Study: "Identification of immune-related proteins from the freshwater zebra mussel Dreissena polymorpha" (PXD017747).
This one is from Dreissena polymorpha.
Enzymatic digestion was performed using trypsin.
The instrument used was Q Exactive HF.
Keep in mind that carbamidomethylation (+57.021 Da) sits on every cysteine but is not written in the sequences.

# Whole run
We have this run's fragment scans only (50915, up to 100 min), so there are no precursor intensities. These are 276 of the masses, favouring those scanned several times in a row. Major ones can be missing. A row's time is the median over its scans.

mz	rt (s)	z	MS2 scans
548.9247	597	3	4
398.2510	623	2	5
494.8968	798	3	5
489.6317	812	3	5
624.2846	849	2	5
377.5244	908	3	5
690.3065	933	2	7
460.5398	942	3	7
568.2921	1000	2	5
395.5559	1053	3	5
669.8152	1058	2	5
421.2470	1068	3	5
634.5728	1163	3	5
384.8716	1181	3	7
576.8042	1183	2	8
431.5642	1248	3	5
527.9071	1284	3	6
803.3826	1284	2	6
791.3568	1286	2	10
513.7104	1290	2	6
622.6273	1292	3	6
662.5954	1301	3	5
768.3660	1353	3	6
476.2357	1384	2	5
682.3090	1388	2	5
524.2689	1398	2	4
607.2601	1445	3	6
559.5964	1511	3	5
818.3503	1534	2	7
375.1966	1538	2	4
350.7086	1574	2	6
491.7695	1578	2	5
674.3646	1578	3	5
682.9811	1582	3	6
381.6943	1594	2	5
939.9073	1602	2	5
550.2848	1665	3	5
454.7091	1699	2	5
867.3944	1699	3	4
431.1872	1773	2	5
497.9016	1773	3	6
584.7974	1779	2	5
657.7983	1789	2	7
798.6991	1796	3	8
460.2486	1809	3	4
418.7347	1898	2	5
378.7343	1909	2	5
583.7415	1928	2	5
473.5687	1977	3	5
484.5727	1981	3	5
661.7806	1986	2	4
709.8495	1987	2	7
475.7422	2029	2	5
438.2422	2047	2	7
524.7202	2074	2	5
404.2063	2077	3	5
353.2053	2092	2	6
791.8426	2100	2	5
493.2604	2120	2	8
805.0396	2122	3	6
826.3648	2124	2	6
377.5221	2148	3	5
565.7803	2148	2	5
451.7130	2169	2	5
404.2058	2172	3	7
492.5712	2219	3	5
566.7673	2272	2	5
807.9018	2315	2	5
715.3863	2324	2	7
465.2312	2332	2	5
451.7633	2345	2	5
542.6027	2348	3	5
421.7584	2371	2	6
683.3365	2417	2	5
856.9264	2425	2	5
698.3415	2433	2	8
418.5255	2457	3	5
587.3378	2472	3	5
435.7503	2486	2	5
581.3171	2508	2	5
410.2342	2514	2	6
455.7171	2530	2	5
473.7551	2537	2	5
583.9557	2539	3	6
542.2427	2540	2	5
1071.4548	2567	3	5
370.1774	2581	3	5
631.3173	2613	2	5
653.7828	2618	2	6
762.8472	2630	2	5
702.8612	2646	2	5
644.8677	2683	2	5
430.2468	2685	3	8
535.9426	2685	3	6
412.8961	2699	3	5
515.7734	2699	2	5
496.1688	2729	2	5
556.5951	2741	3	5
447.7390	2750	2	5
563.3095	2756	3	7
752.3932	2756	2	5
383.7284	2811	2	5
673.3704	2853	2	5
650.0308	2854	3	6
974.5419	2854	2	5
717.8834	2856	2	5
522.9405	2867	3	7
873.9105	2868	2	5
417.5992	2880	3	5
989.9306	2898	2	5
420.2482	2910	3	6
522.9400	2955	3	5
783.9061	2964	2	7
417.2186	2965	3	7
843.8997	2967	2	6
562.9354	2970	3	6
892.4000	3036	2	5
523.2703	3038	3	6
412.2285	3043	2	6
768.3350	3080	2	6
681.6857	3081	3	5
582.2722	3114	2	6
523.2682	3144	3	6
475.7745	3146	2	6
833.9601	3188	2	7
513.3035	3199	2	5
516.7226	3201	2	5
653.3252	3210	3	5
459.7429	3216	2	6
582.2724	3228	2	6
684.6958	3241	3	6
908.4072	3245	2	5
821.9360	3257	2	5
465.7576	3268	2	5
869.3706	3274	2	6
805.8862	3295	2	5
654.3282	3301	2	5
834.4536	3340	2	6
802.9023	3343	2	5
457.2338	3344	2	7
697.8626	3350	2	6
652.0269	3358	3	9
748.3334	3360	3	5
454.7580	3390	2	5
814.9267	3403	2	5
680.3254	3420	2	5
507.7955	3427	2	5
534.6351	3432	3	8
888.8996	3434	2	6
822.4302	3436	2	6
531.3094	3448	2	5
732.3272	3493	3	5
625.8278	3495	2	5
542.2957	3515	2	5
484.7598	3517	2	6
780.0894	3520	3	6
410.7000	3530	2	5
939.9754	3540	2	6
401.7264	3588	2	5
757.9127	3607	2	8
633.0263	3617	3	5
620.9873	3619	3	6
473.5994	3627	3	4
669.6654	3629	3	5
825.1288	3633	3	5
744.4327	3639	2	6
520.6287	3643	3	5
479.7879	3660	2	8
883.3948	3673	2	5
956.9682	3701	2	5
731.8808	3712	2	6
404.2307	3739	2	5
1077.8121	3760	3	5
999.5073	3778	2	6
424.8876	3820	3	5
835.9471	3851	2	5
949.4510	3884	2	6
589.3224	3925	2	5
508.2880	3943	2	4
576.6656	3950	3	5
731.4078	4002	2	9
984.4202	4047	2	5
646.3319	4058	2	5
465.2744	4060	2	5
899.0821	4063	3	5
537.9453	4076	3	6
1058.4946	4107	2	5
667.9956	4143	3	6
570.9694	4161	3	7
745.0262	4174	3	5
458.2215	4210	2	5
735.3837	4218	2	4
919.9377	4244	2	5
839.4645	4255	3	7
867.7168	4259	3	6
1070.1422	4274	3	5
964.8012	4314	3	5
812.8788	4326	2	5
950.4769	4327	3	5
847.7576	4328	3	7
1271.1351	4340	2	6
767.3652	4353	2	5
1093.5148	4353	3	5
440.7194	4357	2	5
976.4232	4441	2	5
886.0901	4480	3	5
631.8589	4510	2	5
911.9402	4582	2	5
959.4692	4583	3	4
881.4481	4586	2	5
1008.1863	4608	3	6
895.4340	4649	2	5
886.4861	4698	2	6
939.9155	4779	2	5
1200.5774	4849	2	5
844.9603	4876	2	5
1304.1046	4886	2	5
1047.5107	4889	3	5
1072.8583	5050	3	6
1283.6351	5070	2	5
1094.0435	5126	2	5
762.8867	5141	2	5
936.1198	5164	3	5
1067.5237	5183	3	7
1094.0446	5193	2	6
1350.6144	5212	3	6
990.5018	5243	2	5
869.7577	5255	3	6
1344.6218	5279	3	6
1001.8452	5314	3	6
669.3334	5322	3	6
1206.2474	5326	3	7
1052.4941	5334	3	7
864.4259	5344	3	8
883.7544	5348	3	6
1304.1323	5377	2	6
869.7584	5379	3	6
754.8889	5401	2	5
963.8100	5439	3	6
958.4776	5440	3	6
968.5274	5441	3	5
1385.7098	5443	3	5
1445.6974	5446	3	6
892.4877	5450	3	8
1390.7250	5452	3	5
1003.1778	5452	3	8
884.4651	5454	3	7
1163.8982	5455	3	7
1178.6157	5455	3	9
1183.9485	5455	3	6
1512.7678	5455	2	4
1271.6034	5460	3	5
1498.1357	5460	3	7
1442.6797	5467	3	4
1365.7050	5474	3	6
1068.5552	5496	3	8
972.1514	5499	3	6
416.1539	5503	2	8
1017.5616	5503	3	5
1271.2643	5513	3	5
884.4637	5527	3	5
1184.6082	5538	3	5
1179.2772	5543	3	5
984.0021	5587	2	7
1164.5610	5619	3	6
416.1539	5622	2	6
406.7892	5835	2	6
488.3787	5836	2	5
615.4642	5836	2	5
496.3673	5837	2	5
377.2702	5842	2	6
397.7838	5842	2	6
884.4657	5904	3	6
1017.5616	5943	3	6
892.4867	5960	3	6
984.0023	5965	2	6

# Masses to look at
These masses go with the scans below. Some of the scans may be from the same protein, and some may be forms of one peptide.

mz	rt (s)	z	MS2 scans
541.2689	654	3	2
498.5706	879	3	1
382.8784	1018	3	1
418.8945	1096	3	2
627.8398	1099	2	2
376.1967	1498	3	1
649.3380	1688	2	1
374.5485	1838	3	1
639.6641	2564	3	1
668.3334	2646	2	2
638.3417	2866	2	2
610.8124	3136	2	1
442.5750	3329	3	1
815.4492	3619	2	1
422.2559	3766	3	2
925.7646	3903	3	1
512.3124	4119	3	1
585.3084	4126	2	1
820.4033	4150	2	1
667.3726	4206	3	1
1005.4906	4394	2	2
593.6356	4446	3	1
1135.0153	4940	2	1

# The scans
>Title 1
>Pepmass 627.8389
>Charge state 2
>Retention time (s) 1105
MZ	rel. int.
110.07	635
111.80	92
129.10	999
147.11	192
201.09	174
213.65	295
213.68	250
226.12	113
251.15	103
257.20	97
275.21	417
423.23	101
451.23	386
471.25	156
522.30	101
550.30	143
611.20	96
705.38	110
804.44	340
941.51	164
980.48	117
Assignment: AEIHVESVDKK (prob. 0.99)
Protein: Short-chain collagen C4-like (DPMN_161509, A0A9D4ENL0)
Annotation: 110.07 [H immonium], 129.10 [y1-H2O], 147.11 [y1], 201.09 [b2], 257.20 [y2-H2O], 275.21 [y2], 423.23 [a4], 451.23 [b4], 471.25 [y8^2+], 550.30 [b5], 705.38 [y6], 804.44 [y7], 941.51 [y8]

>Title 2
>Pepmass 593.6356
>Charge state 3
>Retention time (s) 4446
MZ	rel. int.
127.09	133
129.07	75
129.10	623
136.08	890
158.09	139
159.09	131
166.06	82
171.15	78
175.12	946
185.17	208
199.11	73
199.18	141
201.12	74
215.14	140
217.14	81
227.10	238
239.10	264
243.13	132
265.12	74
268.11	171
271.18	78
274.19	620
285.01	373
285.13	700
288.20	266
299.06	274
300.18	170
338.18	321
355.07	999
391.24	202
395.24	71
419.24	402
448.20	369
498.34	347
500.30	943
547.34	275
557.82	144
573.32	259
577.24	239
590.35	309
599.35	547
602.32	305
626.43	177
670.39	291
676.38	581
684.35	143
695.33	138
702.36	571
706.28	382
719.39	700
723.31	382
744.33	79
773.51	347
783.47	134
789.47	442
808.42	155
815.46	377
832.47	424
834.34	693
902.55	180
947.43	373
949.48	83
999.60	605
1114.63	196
Assignment: FHYEEQLLEK[+43.0058]MIR (prob. 0.90)
Protein: Short-chain collagen C4-like (DPMN_161509, A0A9D4ENL0)
Annotation: 136.08 [Y immonium], 158.09 [y1-NH3], 175.12 [y1], 271.18 [y2-NH3], 285.13 [b2], 288.20 [y2], 419.24 [y3], 448.20 [b3], 573.32 [y4-NH3], 577.24 [b4], 590.35 [y4], 702.36 [y5-NH3], 706.28 [b5], 719.39 [y5], 832.47 [y6], 834.34 [b6], 947.43 [b7]

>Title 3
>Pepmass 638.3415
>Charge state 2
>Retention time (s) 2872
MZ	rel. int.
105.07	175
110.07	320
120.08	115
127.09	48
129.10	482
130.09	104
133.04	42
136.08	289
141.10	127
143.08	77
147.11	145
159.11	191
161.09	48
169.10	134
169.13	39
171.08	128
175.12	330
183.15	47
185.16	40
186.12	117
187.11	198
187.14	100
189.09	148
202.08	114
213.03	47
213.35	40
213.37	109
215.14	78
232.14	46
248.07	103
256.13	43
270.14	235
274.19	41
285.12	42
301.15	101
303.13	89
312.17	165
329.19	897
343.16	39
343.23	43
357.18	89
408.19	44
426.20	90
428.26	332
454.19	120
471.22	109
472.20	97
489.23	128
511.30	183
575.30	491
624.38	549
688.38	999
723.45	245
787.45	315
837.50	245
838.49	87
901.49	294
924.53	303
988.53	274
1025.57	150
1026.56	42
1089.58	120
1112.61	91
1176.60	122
Assignment: VSTSNVLM[+15.9949]VPGR (prob. 0.99)
Protein: Short-chain collagen C4-like (DPMN_161509, A0A9D4ENL0)
Annotation: 159.11 [a2], 161.09 [int(ST-CO)], 169.10 [b2-H2O], 171.08 [int(ST-H2O)], 175.12 [y1], 187.11 [b2], 189.09 [int(ST)], 202.08 [int(SN)], 232.14 [y2], 270.14 [b3-H2O], 285.12 [int(TSN-H2O)], 301.15 [int(SNV)], 303.13 [int(TSN)], 312.17 [y3-NH3], 329.19 [y3], 357.18 [b4-H2O], 428.26 [y4], 471.22 [b5-H2O], 472.20 [b5-NH3], 489.23 [b5], 511.30 [y5-CH4SO], 575.30 [y5], 624.38 [y6-CH4SO], 688.38 [y6], 723.45 [y7-CH4SO], 787.45 [y7], 837.50 [y8-CH4SO], 901.49 [y8], 924.53 [y9-CH4SO], 988.53 [y9], 1025.57 [y10-CH4SO], 1089.58 [y10], 1112.61 [y11-CH4SO], 1176.60 [y11]

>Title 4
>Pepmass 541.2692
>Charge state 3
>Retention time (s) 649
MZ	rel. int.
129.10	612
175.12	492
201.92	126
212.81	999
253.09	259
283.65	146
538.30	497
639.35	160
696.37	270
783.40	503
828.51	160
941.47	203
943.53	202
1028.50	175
Assignment: KAQEHSGTSGTTYVR (prob. 0.99)
Protein: a variant or close relative of Short-chain collagen C4-like (DPMN_161509, A0A9D4ENL0)
Annotation: 175.12 [y1], 538.30 [y4], 639.35 [y5], 696.37 [y6], 783.40 [y7], 941.47 [y9], 1028.50 [y10]

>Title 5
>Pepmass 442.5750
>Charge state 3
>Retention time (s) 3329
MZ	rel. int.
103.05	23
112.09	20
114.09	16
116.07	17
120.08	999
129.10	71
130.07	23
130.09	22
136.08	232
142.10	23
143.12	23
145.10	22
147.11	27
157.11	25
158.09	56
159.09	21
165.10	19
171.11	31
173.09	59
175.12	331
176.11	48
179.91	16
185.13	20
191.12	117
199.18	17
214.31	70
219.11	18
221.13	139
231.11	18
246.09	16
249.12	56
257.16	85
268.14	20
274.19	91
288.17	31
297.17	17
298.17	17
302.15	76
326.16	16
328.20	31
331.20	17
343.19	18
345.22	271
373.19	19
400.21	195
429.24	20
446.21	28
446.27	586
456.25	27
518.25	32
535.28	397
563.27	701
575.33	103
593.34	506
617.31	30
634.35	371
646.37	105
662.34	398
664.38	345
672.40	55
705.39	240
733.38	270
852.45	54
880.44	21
Assignment: RWGYVAFTAVR (prob. 0.99)
Protein: C1q domain-containing protein (DPMN_087545, A0A9D4KSK7)
Annotation: 112.09 [R-NH3 immonium], 120.08 [F immonium], 136.08 [Y immonium], 143.12 [int(VA-CO)], 145.10 [int(TA-CO)], 157.11 [y1-H2O], 158.09 [y1-NH3], 159.09 [W immonium], 171.11 [int(VA)], 173.09 [int(TA)], 175.12 [y1], 191.12 [int(AF-CO)], 219.11 [int(AF)], 221.13 [int(FT-CO)], 231.11 [int(FT-H2O)], 249.12 [int(FT)], 257.16 [y2-NH3], 274.19 [y2], 288.17 [y5-H2O^2+], 297.17 [y5^2+], 326.16 [b2-NH3], 328.20 [y3-NH3], 343.19 [b2], 345.22 [y3], 400.21 [b3], 429.24 [y4-NH3], 446.27 [y4], 518.25 [b9-NH3^2+], 535.28 [a4], 563.27 [b4], 575.33 [y5-H2O], 593.34 [y5], 634.35 [a5], 646.37 [y6-H2O], 662.34 [b5], 664.38 [y6], 705.39 [a6], 733.38 [b6], 852.45 [a7], 880.44 [b7]

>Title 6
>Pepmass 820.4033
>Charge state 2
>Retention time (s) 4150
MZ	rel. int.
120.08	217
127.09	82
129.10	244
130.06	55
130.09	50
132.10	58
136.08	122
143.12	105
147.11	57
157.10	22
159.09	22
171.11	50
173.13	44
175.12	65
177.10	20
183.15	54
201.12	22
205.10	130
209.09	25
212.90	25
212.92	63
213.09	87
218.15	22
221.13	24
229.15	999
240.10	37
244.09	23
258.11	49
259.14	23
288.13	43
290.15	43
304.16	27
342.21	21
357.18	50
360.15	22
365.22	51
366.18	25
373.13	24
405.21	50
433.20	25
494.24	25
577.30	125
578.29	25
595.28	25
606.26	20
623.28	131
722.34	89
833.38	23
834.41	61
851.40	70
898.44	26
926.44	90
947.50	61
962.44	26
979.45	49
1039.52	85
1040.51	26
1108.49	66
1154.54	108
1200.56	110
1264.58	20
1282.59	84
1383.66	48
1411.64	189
Assignment: FGVEQEVHLDQEPL (prob. 0.99)
Protein: Uncharacterized protein (DPMN_000798, A0A9D4RSC7)
Annotation: 120.08 [F immonium], 129.10 [int(GV-CO)], 132.10 [y1], 157.10 [int(GV)], 177.10 [a2], 205.10 [b2], 229.15 [y2], 240.10 [int(EQ-H2O)], 244.09 [int(DQ)], 258.11 [int(EQ)], 304.16 [b3], 357.18 [int(VEQ)], 366.18 [int(EVH)], 373.13 [int(DQE)], 433.20 [b4], 494.24 [int(QEVH)], 834.41 [y7-NH3], 898.44 [a8], 926.44 [b8], 1039.52 [b9], 1154.54 [b10], 1264.58 [b11-H2O], 1282.59 [b11], 1383.66 [a12], 1411.64 [b12]

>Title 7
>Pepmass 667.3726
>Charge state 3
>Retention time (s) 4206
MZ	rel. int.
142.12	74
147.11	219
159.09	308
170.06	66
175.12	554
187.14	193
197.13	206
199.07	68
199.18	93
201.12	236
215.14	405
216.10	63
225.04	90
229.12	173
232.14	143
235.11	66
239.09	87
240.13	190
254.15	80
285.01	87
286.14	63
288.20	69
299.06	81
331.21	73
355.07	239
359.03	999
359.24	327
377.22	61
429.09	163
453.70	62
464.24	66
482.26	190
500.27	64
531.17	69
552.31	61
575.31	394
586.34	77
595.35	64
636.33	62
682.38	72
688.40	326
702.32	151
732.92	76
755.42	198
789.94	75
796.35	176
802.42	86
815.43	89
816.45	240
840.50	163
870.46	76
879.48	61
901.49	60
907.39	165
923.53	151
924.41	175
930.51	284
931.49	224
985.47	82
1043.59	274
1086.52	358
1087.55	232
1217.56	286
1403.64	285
Assignment: ELKELSEKLNQLTDAIR (prob. 0.99)
Protein: Short-chain collagen C4-like (DPMN_161509, A0A9D4ENL0)
Annotation: 175.12 [y1], 215.14 [a2], 288.20 [y2], 359.24 [y3], 482.26 [b4-H2O], 500.27 [b4], 575.31 [y5], 586.34 [y10^2+], 595.35 [b5-H2O], 682.38 [b6-H2O], 688.40 [y6], 755.42 [b13-NH3^2+], 815.43 [y14^2+], 816.45 [y7], 879.48 [y15^2+], 930.51 [y8], 1043.59 [y9]
Probably co-isolated: ITGVEVWMTDDSSHLVGR (3+), giving 232.14 [y2], 331.21 [y3], 985.47 [y9], 1086.52 [y10], 1217.56 [y11], 1403.64 [y12]

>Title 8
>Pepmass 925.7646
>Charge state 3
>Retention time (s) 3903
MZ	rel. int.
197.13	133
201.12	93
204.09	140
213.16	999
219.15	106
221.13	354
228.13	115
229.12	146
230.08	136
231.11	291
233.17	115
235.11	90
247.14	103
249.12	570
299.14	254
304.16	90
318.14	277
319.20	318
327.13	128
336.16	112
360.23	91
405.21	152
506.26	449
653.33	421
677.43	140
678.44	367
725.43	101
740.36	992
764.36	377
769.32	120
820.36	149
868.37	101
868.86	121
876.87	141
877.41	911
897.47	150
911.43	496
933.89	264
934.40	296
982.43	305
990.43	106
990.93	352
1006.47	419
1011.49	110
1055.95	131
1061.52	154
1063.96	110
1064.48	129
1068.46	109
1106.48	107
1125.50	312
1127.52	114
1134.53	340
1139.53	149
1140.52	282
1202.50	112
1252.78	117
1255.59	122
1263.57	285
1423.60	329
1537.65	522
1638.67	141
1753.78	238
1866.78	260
Assignment: IVFTSTFLNNTNCEQEHSFTTER (prob. 0.99)
Protein: Uncharacterized protein (DPMN_000798, A0A9D4RSC7)
Annotation: 213.16 [b2], 219.15 [int(VF-CO)], 221.13 [int(FT-CO)], 228.13 [int(LN)], 231.11 [int(FT-H2O)], 235.11 [int(SF)], 247.14 [int(VF)], 249.12 [int(FT)], 304.16 [y2], 318.14 [int(FTS-H2O)], 336.16 [int(FTS)], 360.23 [b3], 405.21 [y3], 506.26 [y4], 653.33 [y5], 740.36 [y6], 769.32 [y12^2+], 876.87 [y14^2+], 877.41 [y7], 933.89 [y15^2+], 990.43 [y16^2+], 1006.47 [y8], 1063.96 [y17^2+], 1263.57 [y10], 1423.60 [y11], 1866.78 [y15]

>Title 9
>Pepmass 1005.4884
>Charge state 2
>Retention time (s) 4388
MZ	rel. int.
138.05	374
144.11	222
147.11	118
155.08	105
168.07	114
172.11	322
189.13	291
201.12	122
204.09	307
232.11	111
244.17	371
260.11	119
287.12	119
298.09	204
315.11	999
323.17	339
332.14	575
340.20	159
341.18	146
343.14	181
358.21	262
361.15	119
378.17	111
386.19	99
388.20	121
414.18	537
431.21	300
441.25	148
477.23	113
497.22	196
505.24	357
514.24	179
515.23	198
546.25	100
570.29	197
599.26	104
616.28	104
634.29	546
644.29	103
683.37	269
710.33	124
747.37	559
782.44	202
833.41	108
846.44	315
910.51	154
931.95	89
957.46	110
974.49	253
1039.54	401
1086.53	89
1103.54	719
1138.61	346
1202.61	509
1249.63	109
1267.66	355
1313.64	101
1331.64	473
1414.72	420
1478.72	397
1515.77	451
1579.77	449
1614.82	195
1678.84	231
Assignment: no peptide assigned

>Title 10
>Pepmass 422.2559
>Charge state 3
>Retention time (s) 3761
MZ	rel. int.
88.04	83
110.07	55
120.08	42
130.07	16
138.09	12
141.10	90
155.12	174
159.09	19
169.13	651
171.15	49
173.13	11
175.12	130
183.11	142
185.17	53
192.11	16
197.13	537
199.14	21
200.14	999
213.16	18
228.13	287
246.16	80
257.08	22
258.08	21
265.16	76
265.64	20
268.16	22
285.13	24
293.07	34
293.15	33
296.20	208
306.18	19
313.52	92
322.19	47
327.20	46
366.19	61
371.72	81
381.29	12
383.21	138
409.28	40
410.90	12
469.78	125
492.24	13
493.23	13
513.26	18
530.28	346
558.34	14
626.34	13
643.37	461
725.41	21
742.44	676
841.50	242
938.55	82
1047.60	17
Assignment: NIVPVVLFHAR (prob. 0.99)
Protein: C1q domain-containing protein (DPMN_192722, A0A9D4BH43)
Annotation: 110.07 [H immonium], 120.08 [F immonium], 169.13 [int(VP-CO)], 171.15 [int(VV-CO)], 175.12 [y1], 185.17 [int(IV-CO)], 192.11 [y3^2+], 197.13 [int(VP)], 199.14 [int(VV)], 200.14 [a2], 213.16 [int(IV)], 228.13 [b2], 246.16 [y2], 265.64 [y4^2+], 285.13 [int(FH)], 296.20 [int(VPV)], 313.52 [y8^3+], 322.19 [y5^2+], 327.20 [b3], 366.19 [y3-NH3], 371.72 [y6^2+], 383.21 [y3], 409.28 [int(IVPV)], 469.78 [y8^2+], 513.26 [y4-NH3], 530.28 [y4], 626.34 [y5-NH3], 643.37 [y5], 725.41 [y6-NH3], 742.44 [y6], 841.50 [y7], 938.55 [y8]

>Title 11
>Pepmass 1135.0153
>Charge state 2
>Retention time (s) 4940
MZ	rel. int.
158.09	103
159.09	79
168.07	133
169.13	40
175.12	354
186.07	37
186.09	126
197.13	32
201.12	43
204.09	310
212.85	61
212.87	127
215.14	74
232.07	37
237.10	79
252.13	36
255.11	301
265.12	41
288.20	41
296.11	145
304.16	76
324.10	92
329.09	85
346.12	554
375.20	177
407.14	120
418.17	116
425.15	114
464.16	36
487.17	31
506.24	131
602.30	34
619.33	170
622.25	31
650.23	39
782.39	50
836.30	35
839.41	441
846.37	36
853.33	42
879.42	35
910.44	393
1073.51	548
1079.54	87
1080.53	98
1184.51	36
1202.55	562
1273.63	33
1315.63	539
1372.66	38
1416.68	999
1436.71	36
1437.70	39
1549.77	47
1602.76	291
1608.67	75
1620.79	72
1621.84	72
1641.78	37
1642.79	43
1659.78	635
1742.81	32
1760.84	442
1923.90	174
Assignment: NACYTGWTLEYAGYLMAER (prob. 0.90)
Protein: Short-chain collagen C4-like (DPMN_161509, A0A9D4ENL0)
Annotation: 158.09 [a2], 159.09 [W immonium], 175.12 [y1], 186.09 [b2], 197.13 [int(TL-H2O)], 215.14 [int(TL)], 232.07 [int(AC)], 265.12 [int(YT)], 296.11 [int(CY-CO)], 304.16 [y2], 324.10 [int(CY)], 329.09 [b3-NH3], 346.12 [b3], 375.20 [y3], 407.14 [int(CYT-H2O)], 425.15 [int(CYT)], 506.24 [y4], 602.30 [y5-NH3], 619.33 [y5], 650.23 [b6-NH3], 782.39 [y6], 836.30 [b7-NH3], 839.41 [y7], 853.33 [b7], 910.44 [y8], 1073.51 [y9], 1202.55 [y10], 1315.63 [y11], 1416.68 [y12], 1602.76 [y13], 1641.78 [y14-H2O], 1642.79 [y14-H2O isotope], 1659.78 [y14], 1742.81 [y15-H2O], 1760.84 [y15], 1923.90 [y16]

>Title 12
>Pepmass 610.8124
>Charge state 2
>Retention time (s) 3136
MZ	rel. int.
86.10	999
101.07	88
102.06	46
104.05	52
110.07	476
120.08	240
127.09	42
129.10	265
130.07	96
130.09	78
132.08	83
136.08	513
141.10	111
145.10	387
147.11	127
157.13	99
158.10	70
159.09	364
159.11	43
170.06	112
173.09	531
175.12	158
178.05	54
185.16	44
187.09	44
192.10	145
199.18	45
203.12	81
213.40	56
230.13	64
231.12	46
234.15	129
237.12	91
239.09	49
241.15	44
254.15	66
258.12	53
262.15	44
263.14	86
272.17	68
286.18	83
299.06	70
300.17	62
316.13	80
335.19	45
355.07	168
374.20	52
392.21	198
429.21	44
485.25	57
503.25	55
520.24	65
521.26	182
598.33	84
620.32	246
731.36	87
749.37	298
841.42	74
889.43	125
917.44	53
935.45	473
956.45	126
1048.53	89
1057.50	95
Assignment: TAIWEVEGTSK (prob. 0.99)
Protein: Uncharacterized protein (DPMN_000798, A0A9D4RSC7)
Annotation: 86.10 [L/I immonium], 102.06 [E immonium], 129.10 [y1-H2O], 130.09 [y1-NH3], 145.10 [a2], 147.11 [y1], 159.09 [W immonium], 173.09 [b2], 234.15 [y2], 272.17 [int(IW-CO)], 286.18 [b3], 300.17 [int(IW)], 316.13 [int(WE)], 335.19 [y3], 374.20 [y4-H2O], 392.21 [y4], 429.21 [int(IWE)], 503.25 [y5-H2O], 521.26 [y5], 620.32 [y6], 731.36 [y7-H2O], 749.37 [y7], 917.44 [y8-H2O], 935.45 [y8], 1048.53 [y9]

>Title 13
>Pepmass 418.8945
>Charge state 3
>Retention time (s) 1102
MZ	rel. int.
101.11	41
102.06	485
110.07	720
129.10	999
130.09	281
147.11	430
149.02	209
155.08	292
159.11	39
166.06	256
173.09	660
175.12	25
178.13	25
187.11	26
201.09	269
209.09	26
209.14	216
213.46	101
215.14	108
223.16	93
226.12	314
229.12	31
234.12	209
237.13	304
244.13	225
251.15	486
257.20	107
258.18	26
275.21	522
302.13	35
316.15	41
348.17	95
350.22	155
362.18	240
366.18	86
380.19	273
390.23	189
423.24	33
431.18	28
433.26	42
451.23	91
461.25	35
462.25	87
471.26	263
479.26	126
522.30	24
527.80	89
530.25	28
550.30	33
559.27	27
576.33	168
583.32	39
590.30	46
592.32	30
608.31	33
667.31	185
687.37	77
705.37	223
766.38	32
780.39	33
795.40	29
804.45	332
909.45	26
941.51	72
Same neutral mass as scan 1, at another charge and at about the same time. Recurring here: scan 1's b4, b5, y1, y2, y6, y7, y8 and y8^2+.
Assignment: AEIHVESVDKK (prob. 0.99)
Protein: Short-chain collagen C4-like (DPMN_161509, A0A9D4ENL0)
Annotation: 101.11 [K immonium], 102.06 [E immonium], 110.07 [H immonium], 129.10 [y1-H2O], 130.09 [y1-NH3], 147.11 [y1], 173.09 [a2], 187.11 [y3-NH3^2+], 201.09 [b2], 209.14 [int(HV-CO)], 223.16 [int(IH-CO)], 226.12 [b4^2+], 229.12 [int(VE)], 237.13 [int(HV)], 244.13 [int(DK)], 251.15 [int(IH)], 257.20 [y2-H2O], 258.18 [y2-NH3], 275.21 [y2], 302.13 [int(SVD)], 316.15 [int(VES)], 348.17 [int(HVE-H2O)], 350.22 [int(IHV)], 362.18 [int(EIH-H2O)], 366.18 [int(HVE)], 380.19 [int(EIH)], 390.23 [y3], 423.24 [a4], 431.18 [int(ESVD)], 451.23 [b4], 462.25 [y8-H2O^2+], 471.26 [y8^2+], 479.26 [int(EIHV)], 522.30 [a5], 527.80 [y9^2+], 550.30 [b5], 576.33 [y5], 583.32 [y10-H2O^2+], 592.32 [y10^2+], 687.37 [y6-H2O], 705.37 [y6], 766.38 [b7], 804.45 [y7], 941.51 [y8]

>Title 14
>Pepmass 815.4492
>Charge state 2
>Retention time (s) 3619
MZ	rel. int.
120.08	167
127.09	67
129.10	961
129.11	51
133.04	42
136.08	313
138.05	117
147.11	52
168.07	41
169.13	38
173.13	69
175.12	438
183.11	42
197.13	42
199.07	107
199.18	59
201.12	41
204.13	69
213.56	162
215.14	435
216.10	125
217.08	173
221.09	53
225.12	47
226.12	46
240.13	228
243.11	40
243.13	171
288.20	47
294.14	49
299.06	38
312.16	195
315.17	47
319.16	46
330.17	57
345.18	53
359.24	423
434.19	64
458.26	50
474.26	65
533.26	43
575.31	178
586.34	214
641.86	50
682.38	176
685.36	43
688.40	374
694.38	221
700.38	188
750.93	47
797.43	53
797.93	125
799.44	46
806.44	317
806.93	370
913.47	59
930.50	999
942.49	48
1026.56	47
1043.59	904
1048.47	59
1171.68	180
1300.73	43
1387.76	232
Against scan 7, this peptide measures about 370.21 Da lighter. The peaks in common include scan 7's y1, y2, y3, y5, y6, y8, y9 and y10^2+. Moved by the same mass, divided by the ion's charge: scan 7's y15^2+ to 694.38 (y12^2+ here).
Assignment: ELSEKLNQLTDAIR (prob. 0.90)
Protein: Short-chain collagen C4-like (DPMN_161509, A0A9D4ENL0)
Annotation: 129.11 [R immonium], 173.13 [int(LS-CO)], 175.12 [y1], 183.11 [int(LS-H2O)], 199.07 [int(SE-H2O)], 201.12 [int(LS)], 215.14 [a2], 217.08 [int(SE)], 225.12 [b2-H2O], 243.11 [int(NQ)], 243.13 [b2], 288.20 [y2], 312.16 [b3-H2O], 330.17 [b3], 345.18 [int(SEK)], 359.24 [y3], 458.26 [int(LSEK)], 474.26 [y4], 575.31 [y5], 586.34 [y10^2+], 641.86 [y11-H2O^2+], 682.38 [b6-H2O], 685.36 [y12-H2O^2+], 688.40 [y6], 694.38 [y12^2+], 700.38 [b6], 750.93 [y13^2+], 799.44 [y7-NH3], 806.44 [parent-H2O^2+], 806.93 [parent-NH3^2+], 913.47 [y8-NH3], 930.50 [y8], 942.49 [b8], 1026.56 [y9-NH3], 1043.59 [y9], 1171.68 [y10], 1300.73 [y11], 1387.76 [y12]

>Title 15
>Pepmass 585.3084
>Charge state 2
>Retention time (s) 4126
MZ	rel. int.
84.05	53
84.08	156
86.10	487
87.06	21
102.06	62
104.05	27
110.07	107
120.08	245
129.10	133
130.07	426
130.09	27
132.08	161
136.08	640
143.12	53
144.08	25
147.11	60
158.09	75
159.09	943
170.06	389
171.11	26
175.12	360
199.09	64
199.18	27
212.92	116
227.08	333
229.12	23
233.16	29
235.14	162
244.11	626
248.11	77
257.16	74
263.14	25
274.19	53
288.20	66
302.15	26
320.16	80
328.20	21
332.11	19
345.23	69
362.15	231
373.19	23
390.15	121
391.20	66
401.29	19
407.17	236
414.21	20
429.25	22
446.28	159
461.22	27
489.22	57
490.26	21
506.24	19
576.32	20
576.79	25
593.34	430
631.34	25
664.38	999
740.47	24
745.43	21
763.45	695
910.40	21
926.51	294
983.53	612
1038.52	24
Compared with scan 5, the neutral mass is about 156.10 Da lighter. Shared peaks include scan 5's y1, y2, y3, y4, y5 and y6. Shifted by that mass: scan 5's b3 to 244.11 (b2 here), b4 to 407.17 (b3 here), b5 to 506.24 (b4 here).
Assignment: WGYVAFTAVR (prob. 0.99)
Protein: C1q domain-containing protein (DPMN_087545, A0A9D4KSK7)
Annotation: 120.08 [F immonium], 136.08 [Y immonium], 143.12 [int(VA-CO)], 158.09 [y1-NH3], 159.09 [W immonium], 171.11 [int(VA)], 175.12 [y1], 235.14 [int(YV-CO)], 244.11 [b2], 257.16 [y2-NH3], 263.14 [int(YV)], 274.19 [y2], 320.16 [int(GYV)], 328.20 [y3-NH3], 345.23 [y3], 391.20 [int(GYVA)], 407.17 [b3], 429.25 [y4-NH3], 446.28 [y4], 506.24 [b4], 576.32 [y5-NH3], 576.79 [parent-NH3^2+], 593.34 [y5], 664.38 [y6], 763.45 [y7], 926.51 [y8], 983.53 [y9]

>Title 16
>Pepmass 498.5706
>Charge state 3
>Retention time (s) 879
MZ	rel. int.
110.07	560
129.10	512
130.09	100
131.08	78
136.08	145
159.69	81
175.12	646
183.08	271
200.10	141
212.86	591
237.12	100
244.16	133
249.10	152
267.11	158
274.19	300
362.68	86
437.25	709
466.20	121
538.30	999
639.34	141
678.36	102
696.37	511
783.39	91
Relative to scan 4, this peptide measures about 128.10 Da lighter. The peaks in common include scan 4's y1, y4, y5, y6 and y7.
Assignment: AQEHSGTSGTTYVR (prob. 0.99)
Protein: a variant or close relative of Short-chain collagen C4-like (DPMN_161509, A0A9D4ENL0)
Annotation: 110.07 [H immonium], 136.08 [Y immonium], 175.12 [y1], 183.08 [b2-NH3], 200.10 [b2], 249.10 [int(EH-H2O)], 267.11 [int(EH)], 274.19 [y2], 437.25 [y3], 466.20 [b4], 538.30 [y4], 639.34 [y5], 678.36 [y6-H2O], 696.37 [y6], 783.39 [y7]

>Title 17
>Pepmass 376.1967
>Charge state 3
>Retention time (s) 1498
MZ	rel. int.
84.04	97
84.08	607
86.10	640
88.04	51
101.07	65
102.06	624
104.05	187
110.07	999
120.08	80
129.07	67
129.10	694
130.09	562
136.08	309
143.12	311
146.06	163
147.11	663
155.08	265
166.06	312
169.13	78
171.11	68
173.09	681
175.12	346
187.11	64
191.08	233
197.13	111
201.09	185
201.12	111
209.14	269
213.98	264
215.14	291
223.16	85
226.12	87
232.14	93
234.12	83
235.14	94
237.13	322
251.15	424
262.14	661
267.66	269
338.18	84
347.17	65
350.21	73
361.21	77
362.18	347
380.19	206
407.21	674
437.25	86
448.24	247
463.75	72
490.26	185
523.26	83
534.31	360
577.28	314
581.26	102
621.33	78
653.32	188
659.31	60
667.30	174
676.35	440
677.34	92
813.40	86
Compared with scan 13, this peptide measures about 128.09 Da lighter. The peaks in common include that scan's b2, b4^2+ and y1. Shifted by that mass: that scan's y3 to 262.14 (y2 here), y5 to 448.24 (y4 here), y6 to 577.28 (y5 here), y7 to 676.35 (y6 here), y8 to 813.40 (y7 here).
Assignment: AEIHVESVDK (prob. 0.99)
Protein: Short-chain collagen C4-like (DPMN_161509, A0A9D4ENL0)
Annotation: 84.04 [E-H2O immonium], 84.08 [K-NH3 immonium], 86.10 [L/I immonium], 88.04 [D immonium], 102.06 [E immonium], 110.07 [H immonium], 129.10 [y1-H2O], 130.09 [y1-NH3], 147.11 [y1], 173.09 [a2], 187.11 [int(SV)], 201.09 [b2], 209.14 [int(HV-CO)], 223.16 [int(IH-CO)], 226.12 [b4^2+], 237.13 [int(HV)], 251.15 [int(IH)], 262.14 [y2], 350.21 [int(IHV)], 361.21 [y3], 362.18 [int(EIH-H2O)], 380.19 [int(EIH)], 407.21 [y7^2+], 448.24 [y4], 463.75 [y8^2+], 577.28 [y5], 676.35 [y6], 813.40 [y7]

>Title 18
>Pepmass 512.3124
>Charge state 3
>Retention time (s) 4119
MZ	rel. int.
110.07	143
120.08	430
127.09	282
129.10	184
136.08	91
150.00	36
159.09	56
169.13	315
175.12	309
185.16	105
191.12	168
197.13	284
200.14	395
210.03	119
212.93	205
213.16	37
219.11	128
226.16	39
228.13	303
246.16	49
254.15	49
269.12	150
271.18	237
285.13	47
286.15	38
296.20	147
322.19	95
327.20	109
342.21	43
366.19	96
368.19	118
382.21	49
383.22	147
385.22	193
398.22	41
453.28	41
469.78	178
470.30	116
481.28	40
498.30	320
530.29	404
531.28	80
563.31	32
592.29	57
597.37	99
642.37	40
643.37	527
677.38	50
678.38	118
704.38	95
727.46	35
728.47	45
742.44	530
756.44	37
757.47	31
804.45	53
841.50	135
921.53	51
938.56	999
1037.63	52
Relative to scan 10, this peptide measures about 270.17 Da heavier. Shared peaks include that scan's y3, y4, y5, y5^2+, y6, y7, y8 and y8^2+. Shifted by that mass: scan 10's b2 to 498.30 (b4 here), b3 to 597.37 (b5 here).
Assignment: VK[+43.0058]NIVPVVLFHAR (prob. 0.70) / [+43.0058]-VKNIVPVVLFHAR (prob. 0.20)
Same sequence; the site is what is uncertain.
Protein: C1q domain-containing protein (DPMN_192722, A0A9D4BH43)
Annotation (top candidate): 110.07 [H immonium], 120.08 [F immonium], 127.09 [b2-H2O^2+], 169.13 [int(VP-CO)], 175.12 [y1], 185.16 [int(IV-CO)], 197.13 [int(VP)], 200.14 [int(NI-CO)], 213.16 [int(IV)], 228.13 [int(NI)], 246.16 [y2], 254.15 [b2-NH3], 271.18 [b2], 285.13 [int(FH)], 286.15 [int(K[+43.0058]N)], 296.20 [int(VPV)], 322.19 [y5^2+], 327.20 [int(NIV)], 366.19 [y3-NH3], 368.19 [b3-NH3], 383.22 [y3], 385.22 [b3], 398.22 [int(LFH)], 469.78 [y8^2+], 481.28 [b4-NH3], 498.30 [b4], 530.29 [y4], 597.37 [b5], 643.37 [y5], 742.44 [y6], 841.50 [y7], 921.53 [y8-NH3], 938.56 [y8], 1037.63 [y9]

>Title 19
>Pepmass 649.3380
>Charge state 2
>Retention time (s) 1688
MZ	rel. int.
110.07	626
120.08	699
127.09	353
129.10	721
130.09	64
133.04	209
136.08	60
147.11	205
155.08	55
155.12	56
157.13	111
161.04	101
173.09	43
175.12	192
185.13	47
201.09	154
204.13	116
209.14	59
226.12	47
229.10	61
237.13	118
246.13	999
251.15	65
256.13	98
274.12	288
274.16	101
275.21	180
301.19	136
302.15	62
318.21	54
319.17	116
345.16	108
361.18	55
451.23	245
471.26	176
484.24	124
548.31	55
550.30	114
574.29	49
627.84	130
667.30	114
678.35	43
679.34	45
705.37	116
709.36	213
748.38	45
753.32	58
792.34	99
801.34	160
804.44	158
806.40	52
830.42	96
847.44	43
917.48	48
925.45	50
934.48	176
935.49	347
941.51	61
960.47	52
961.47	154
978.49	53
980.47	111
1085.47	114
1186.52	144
Compared with scan 1, this peptide measures about 43.00 Da heavier. The peaks in common include scan 1's b2, b4, b5 and y1. Shifted by that mass: scan 1's y2 to 318.21, y6 to 748.38, y7 to 847.44.
Assignment: AEIHVESVDK[+43.0058]K (prob. 0.85)
Protein: Short-chain collagen C4-like (DPMN_161509, A0A9D4ENL0)
Annotation: 110.07 [H immonium], 129.10 [y1-H2O], 130.09 [y1-NH3], 147.11 [y1], 173.09 [a2], 201.09 [b2], 301.19 [y2-NH3], 318.21 [y2], 451.23 [b4], 484.24 [y8-NH3^2+], 550.30 [b5], 679.34 [b6], 748.38 [y6], 830.42 [y7-NH3], 847.44 [y7], 980.47 [b9]

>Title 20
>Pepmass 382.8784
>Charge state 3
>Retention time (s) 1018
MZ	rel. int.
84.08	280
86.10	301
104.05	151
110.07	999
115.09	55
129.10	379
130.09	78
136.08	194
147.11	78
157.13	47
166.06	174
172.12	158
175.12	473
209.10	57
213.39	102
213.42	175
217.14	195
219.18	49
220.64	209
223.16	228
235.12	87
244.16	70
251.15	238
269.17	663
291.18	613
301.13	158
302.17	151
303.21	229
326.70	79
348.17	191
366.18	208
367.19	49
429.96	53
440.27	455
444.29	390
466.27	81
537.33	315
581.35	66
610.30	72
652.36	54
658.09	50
Assignment: MLHIDPHKR (prob. 0.98)
Protein: Ribosomal protein S6 kinase (DPMN_046043, A0A9D4I1X2)
Annotation: 84.08 [K-NH3 immonium], 86.10 [L/I immonium], 104.05 [M immonium], 110.07 [H immonium], 175.12 [y1], 217.14 [a2], 220.64 [y3^2+], 223.16 [int(LH-CO)], 235.12 [int(PH)], 251.15 [int(LH)], 269.17 [y4^2+], 303.21 [y2], 366.18 [int(HID)], 440.27 [y3], 537.33 [y4], 610.30 [b5], 652.36 [y5]

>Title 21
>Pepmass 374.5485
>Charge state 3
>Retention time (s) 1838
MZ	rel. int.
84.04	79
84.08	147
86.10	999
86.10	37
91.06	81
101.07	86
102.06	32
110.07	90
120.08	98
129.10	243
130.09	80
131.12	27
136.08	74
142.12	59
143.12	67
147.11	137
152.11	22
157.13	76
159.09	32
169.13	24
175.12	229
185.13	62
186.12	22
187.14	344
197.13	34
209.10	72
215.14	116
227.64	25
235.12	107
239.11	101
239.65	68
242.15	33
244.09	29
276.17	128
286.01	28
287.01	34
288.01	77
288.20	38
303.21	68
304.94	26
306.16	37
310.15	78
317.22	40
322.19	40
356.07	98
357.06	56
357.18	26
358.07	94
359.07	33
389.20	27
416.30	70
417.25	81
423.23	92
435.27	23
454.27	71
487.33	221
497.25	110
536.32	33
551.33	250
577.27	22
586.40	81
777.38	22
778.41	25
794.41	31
Assignment: LTLQDPHAVK (prob. 0.99)
Protein: Ribosomal protein S6 kinase (DPMN_046043, A0A9D4I1X2)
Annotation: 84.04 [Q-NH3 immonium], 84.08 [K-NH3 immonium], 86.10 [L/I immonium], 101.07 [Q immonium], 110.07 [H immonium], 129.10 [y1-H2O], 130.09 [y1-NH3], 147.11 [y1], 187.14 [a2], 197.13 [b2-H2O], 209.10 [int(HA)], 215.14 [b2], 227.64 [y4^2+], 235.12 [int(PH)], 242.15 [int(LQ)], 244.09 [int(QD)], 276.17 [y5^2+], 306.16 [int(PHA)], 317.22 [y3], 357.18 [int(LQD)], 454.27 [y4], 551.33 [y5], 777.38 [y7-NH3], 794.41 [y7]

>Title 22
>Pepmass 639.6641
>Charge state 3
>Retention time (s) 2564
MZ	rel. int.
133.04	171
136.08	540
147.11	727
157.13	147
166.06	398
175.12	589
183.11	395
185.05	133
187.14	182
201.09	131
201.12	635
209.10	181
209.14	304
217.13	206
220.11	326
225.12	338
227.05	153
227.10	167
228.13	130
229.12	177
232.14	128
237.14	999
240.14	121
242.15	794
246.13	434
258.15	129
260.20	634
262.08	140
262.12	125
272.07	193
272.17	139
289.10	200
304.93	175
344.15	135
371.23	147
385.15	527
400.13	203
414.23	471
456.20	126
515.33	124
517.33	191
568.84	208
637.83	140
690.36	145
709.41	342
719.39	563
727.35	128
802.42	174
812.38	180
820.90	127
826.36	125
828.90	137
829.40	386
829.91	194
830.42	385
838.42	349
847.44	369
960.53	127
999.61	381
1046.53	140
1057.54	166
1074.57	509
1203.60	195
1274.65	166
Assignment: LQQCLAENLQSDKELK (prob. 0.99)
Protein: a variant or close relative of Short-chain collagen C4-like (DPMN_161509, A0A9D4ENL0)
Annotation: 133.04 [C(cam) immonium], 147.11 [y1], 225.12 [b2-NH3], 242.15 [b2], 260.20 [y2], 371.23 [y3-H2O], 517.33 [y4], 637.83 [y11^2+], 719.39 [y6], 820.90 [b14-NH3^2+], 826.36 [b7-NH3], 829.40 [b14^2+], 829.91 [y14-NH3^2+], 830.42 [y7-NH3], 838.42 [y14^2+], 847.44 [y7], 960.53 [y8], 1057.54 [y9-NH3], 1074.57 [y9], 1203.60 [y10], 1274.65 [y11]

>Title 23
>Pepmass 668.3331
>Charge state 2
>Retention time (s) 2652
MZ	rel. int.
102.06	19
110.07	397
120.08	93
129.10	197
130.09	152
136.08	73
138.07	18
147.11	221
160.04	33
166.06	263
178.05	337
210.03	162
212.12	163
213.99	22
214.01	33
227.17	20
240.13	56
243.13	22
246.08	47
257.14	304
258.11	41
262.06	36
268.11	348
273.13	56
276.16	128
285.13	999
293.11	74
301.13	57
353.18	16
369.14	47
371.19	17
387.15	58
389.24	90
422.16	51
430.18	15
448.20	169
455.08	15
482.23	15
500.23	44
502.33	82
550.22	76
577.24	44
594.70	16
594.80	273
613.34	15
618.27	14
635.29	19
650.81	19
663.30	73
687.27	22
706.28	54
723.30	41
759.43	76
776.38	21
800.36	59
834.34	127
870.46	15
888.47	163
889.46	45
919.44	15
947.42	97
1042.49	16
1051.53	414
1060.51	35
Compared with scan 2, the neutral mass is about 443.23 Da lighter. Recurring here: that scan's b2, b3, b4, b5, b6 and b7. Shifted by that mass: that scan's y4 to 147.11 (y1 here), y5 to 276.16 (y2 here), y6 to 389.24 (y3 here).
Assignment: FHYEEQLLEK (prob. 0.99)
Protein: Short-chain collagen C4-like (DPMN_161509, A0A9D4ENL0)
Annotation: 102.06 [E immonium], 110.07 [H immonium], 120.08 [F immonium], 129.10 [y1-H2O], 130.09 [y1-NH3], 136.08 [Y immonium], 147.11 [y1], 227.17 [int(LL)], 243.13 [int(LE)], 257.14 [a2], 258.11 [int(EQ)], 273.13 [int(HY-CO)], 276.16 [y2], 285.13 [b2], 293.11 [int(YE)], 301.13 [int(HY)], 369.14 [int(EEQ-H2O)], 387.15 [int(EEQ)], 389.24 [y3], 422.16 [int(YEE)], 448.20 [b3], 500.23 [int(EEQL)], 502.33 [y4], 550.22 [int(YEEQ)], 577.24 [b4], 594.80 [y9^2+], 706.28 [b5], 759.43 [y6], 834.34 [b6], 870.46 [y7-H2O], 888.47 [y7], 947.42 [b7], 1051.53 [y8], 1060.51 [b8]

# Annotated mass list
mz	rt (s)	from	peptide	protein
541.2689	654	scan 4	KAQEHSGTSGTTYVR	a variant or close relative of Short-chain collagen C4-like (A0A9D4ENL0)
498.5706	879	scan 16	AQEHSGTSGTTYVR	a variant or close relative of Short-chain collagen C4-like (A0A9D4ENL0)
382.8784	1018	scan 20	MLHIDPHKR	Ribosomal protein S6 kinase (A0A9D4I1X2)
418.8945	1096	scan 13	AEIHVESVDKK	Short-chain collagen C4-like (A0A9D4ENL0)
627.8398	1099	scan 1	AEIHVESVDKK	Short-chain collagen C4-like (A0A9D4ENL0)
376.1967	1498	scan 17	AEIHVESVDK	Short-chain collagen C4-like (A0A9D4ENL0)
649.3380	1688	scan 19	AEIHVESVDK[+43.0058]K	Short-chain collagen C4-like (A0A9D4ENL0)
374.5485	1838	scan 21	LTLQDPHAVK	Ribosomal protein S6 kinase (A0A9D4I1X2)
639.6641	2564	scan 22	LQQCLAENLQSDKELK	a variant or close relative of Short-chain collagen C4-like (A0A9D4ENL0)
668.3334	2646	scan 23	FHYEEQLLEK	Short-chain collagen C4-like (A0A9D4ENL0)
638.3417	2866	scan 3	VSTSNVLM[+15.9949]VPGR	Short-chain collagen C4-like (A0A9D4ENL0)
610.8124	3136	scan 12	TAIWEVEGTSK	Uncharacterized protein (A0A9D4RSC7)
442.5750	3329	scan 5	RWGYVAFTAVR	C1q domain-containing protein (A0A9D4KSK7)
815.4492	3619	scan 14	ELSEKLNQLTDAIR	Short-chain collagen C4-like (A0A9D4ENL0)
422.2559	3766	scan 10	NIVPVVLFHAR	C1q domain-containing protein (A0A9D4BH43)
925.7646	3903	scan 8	IVFTSTFLNNTNCEQEHSFTTER	Uncharacterized protein (A0A9D4RSC7)
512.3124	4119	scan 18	VK[+43.0058]NIVPVVLFHAR (site uncertain)	C1q domain-containing protein (A0A9D4BH43)
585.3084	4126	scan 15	WGYVAFTAVR	C1q domain-containing protein (A0A9D4KSK7)
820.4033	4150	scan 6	FGVEQEVHLDQEPL	Uncharacterized protein (A0A9D4RSC7)
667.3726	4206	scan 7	ELKELSEKLNQLTDAIR	Short-chain collagen C4-like (A0A9D4ENL0)
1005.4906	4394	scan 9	unknown	-
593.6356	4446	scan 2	FHYEEQLLEK[+43.0058]MIR	Short-chain collagen C4-like (A0A9D4ENL0)
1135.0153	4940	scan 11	NACYTGWTLEYAGYLMAER	Short-chain collagen C4-like (A0A9D4ENL0)

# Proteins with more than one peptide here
- Scans 1, 2, 3, 4, 7, 11, 13, 14, 16, 17, 19, 22 and 23: 11 peptides of Short-chain collagen C4-like (DPMN_161509, A0A9D4ENL0) or of its close relatives.
- Scans 5 and 15: 2 peptides of C1q domain-containing protein (DPMN_087545, A0A9D4KSK7). These scans cover residues 90-100 of its 222 residues.
- Scans 6, 8 and 12: 3 peptides of Uncharacterized protein (DPMN_000798, A0A9D4RSC7). These scans cover residues 66-88, 223-233 and 236-249 of its 249 residues.
- Scans 10 and 18: 2 peptides of C1q domain-containing protein (DPMN_192722, A0A9D4BH43). These scans cover residues 106-118 of its 242 residues.
- Scans 20 and 21: 2 peptides of Ribosomal protein S6 kinase (DPMN_046043, A0A9D4I1X2). These scans cover residues 653-661 and 684-693 of its 735 residues.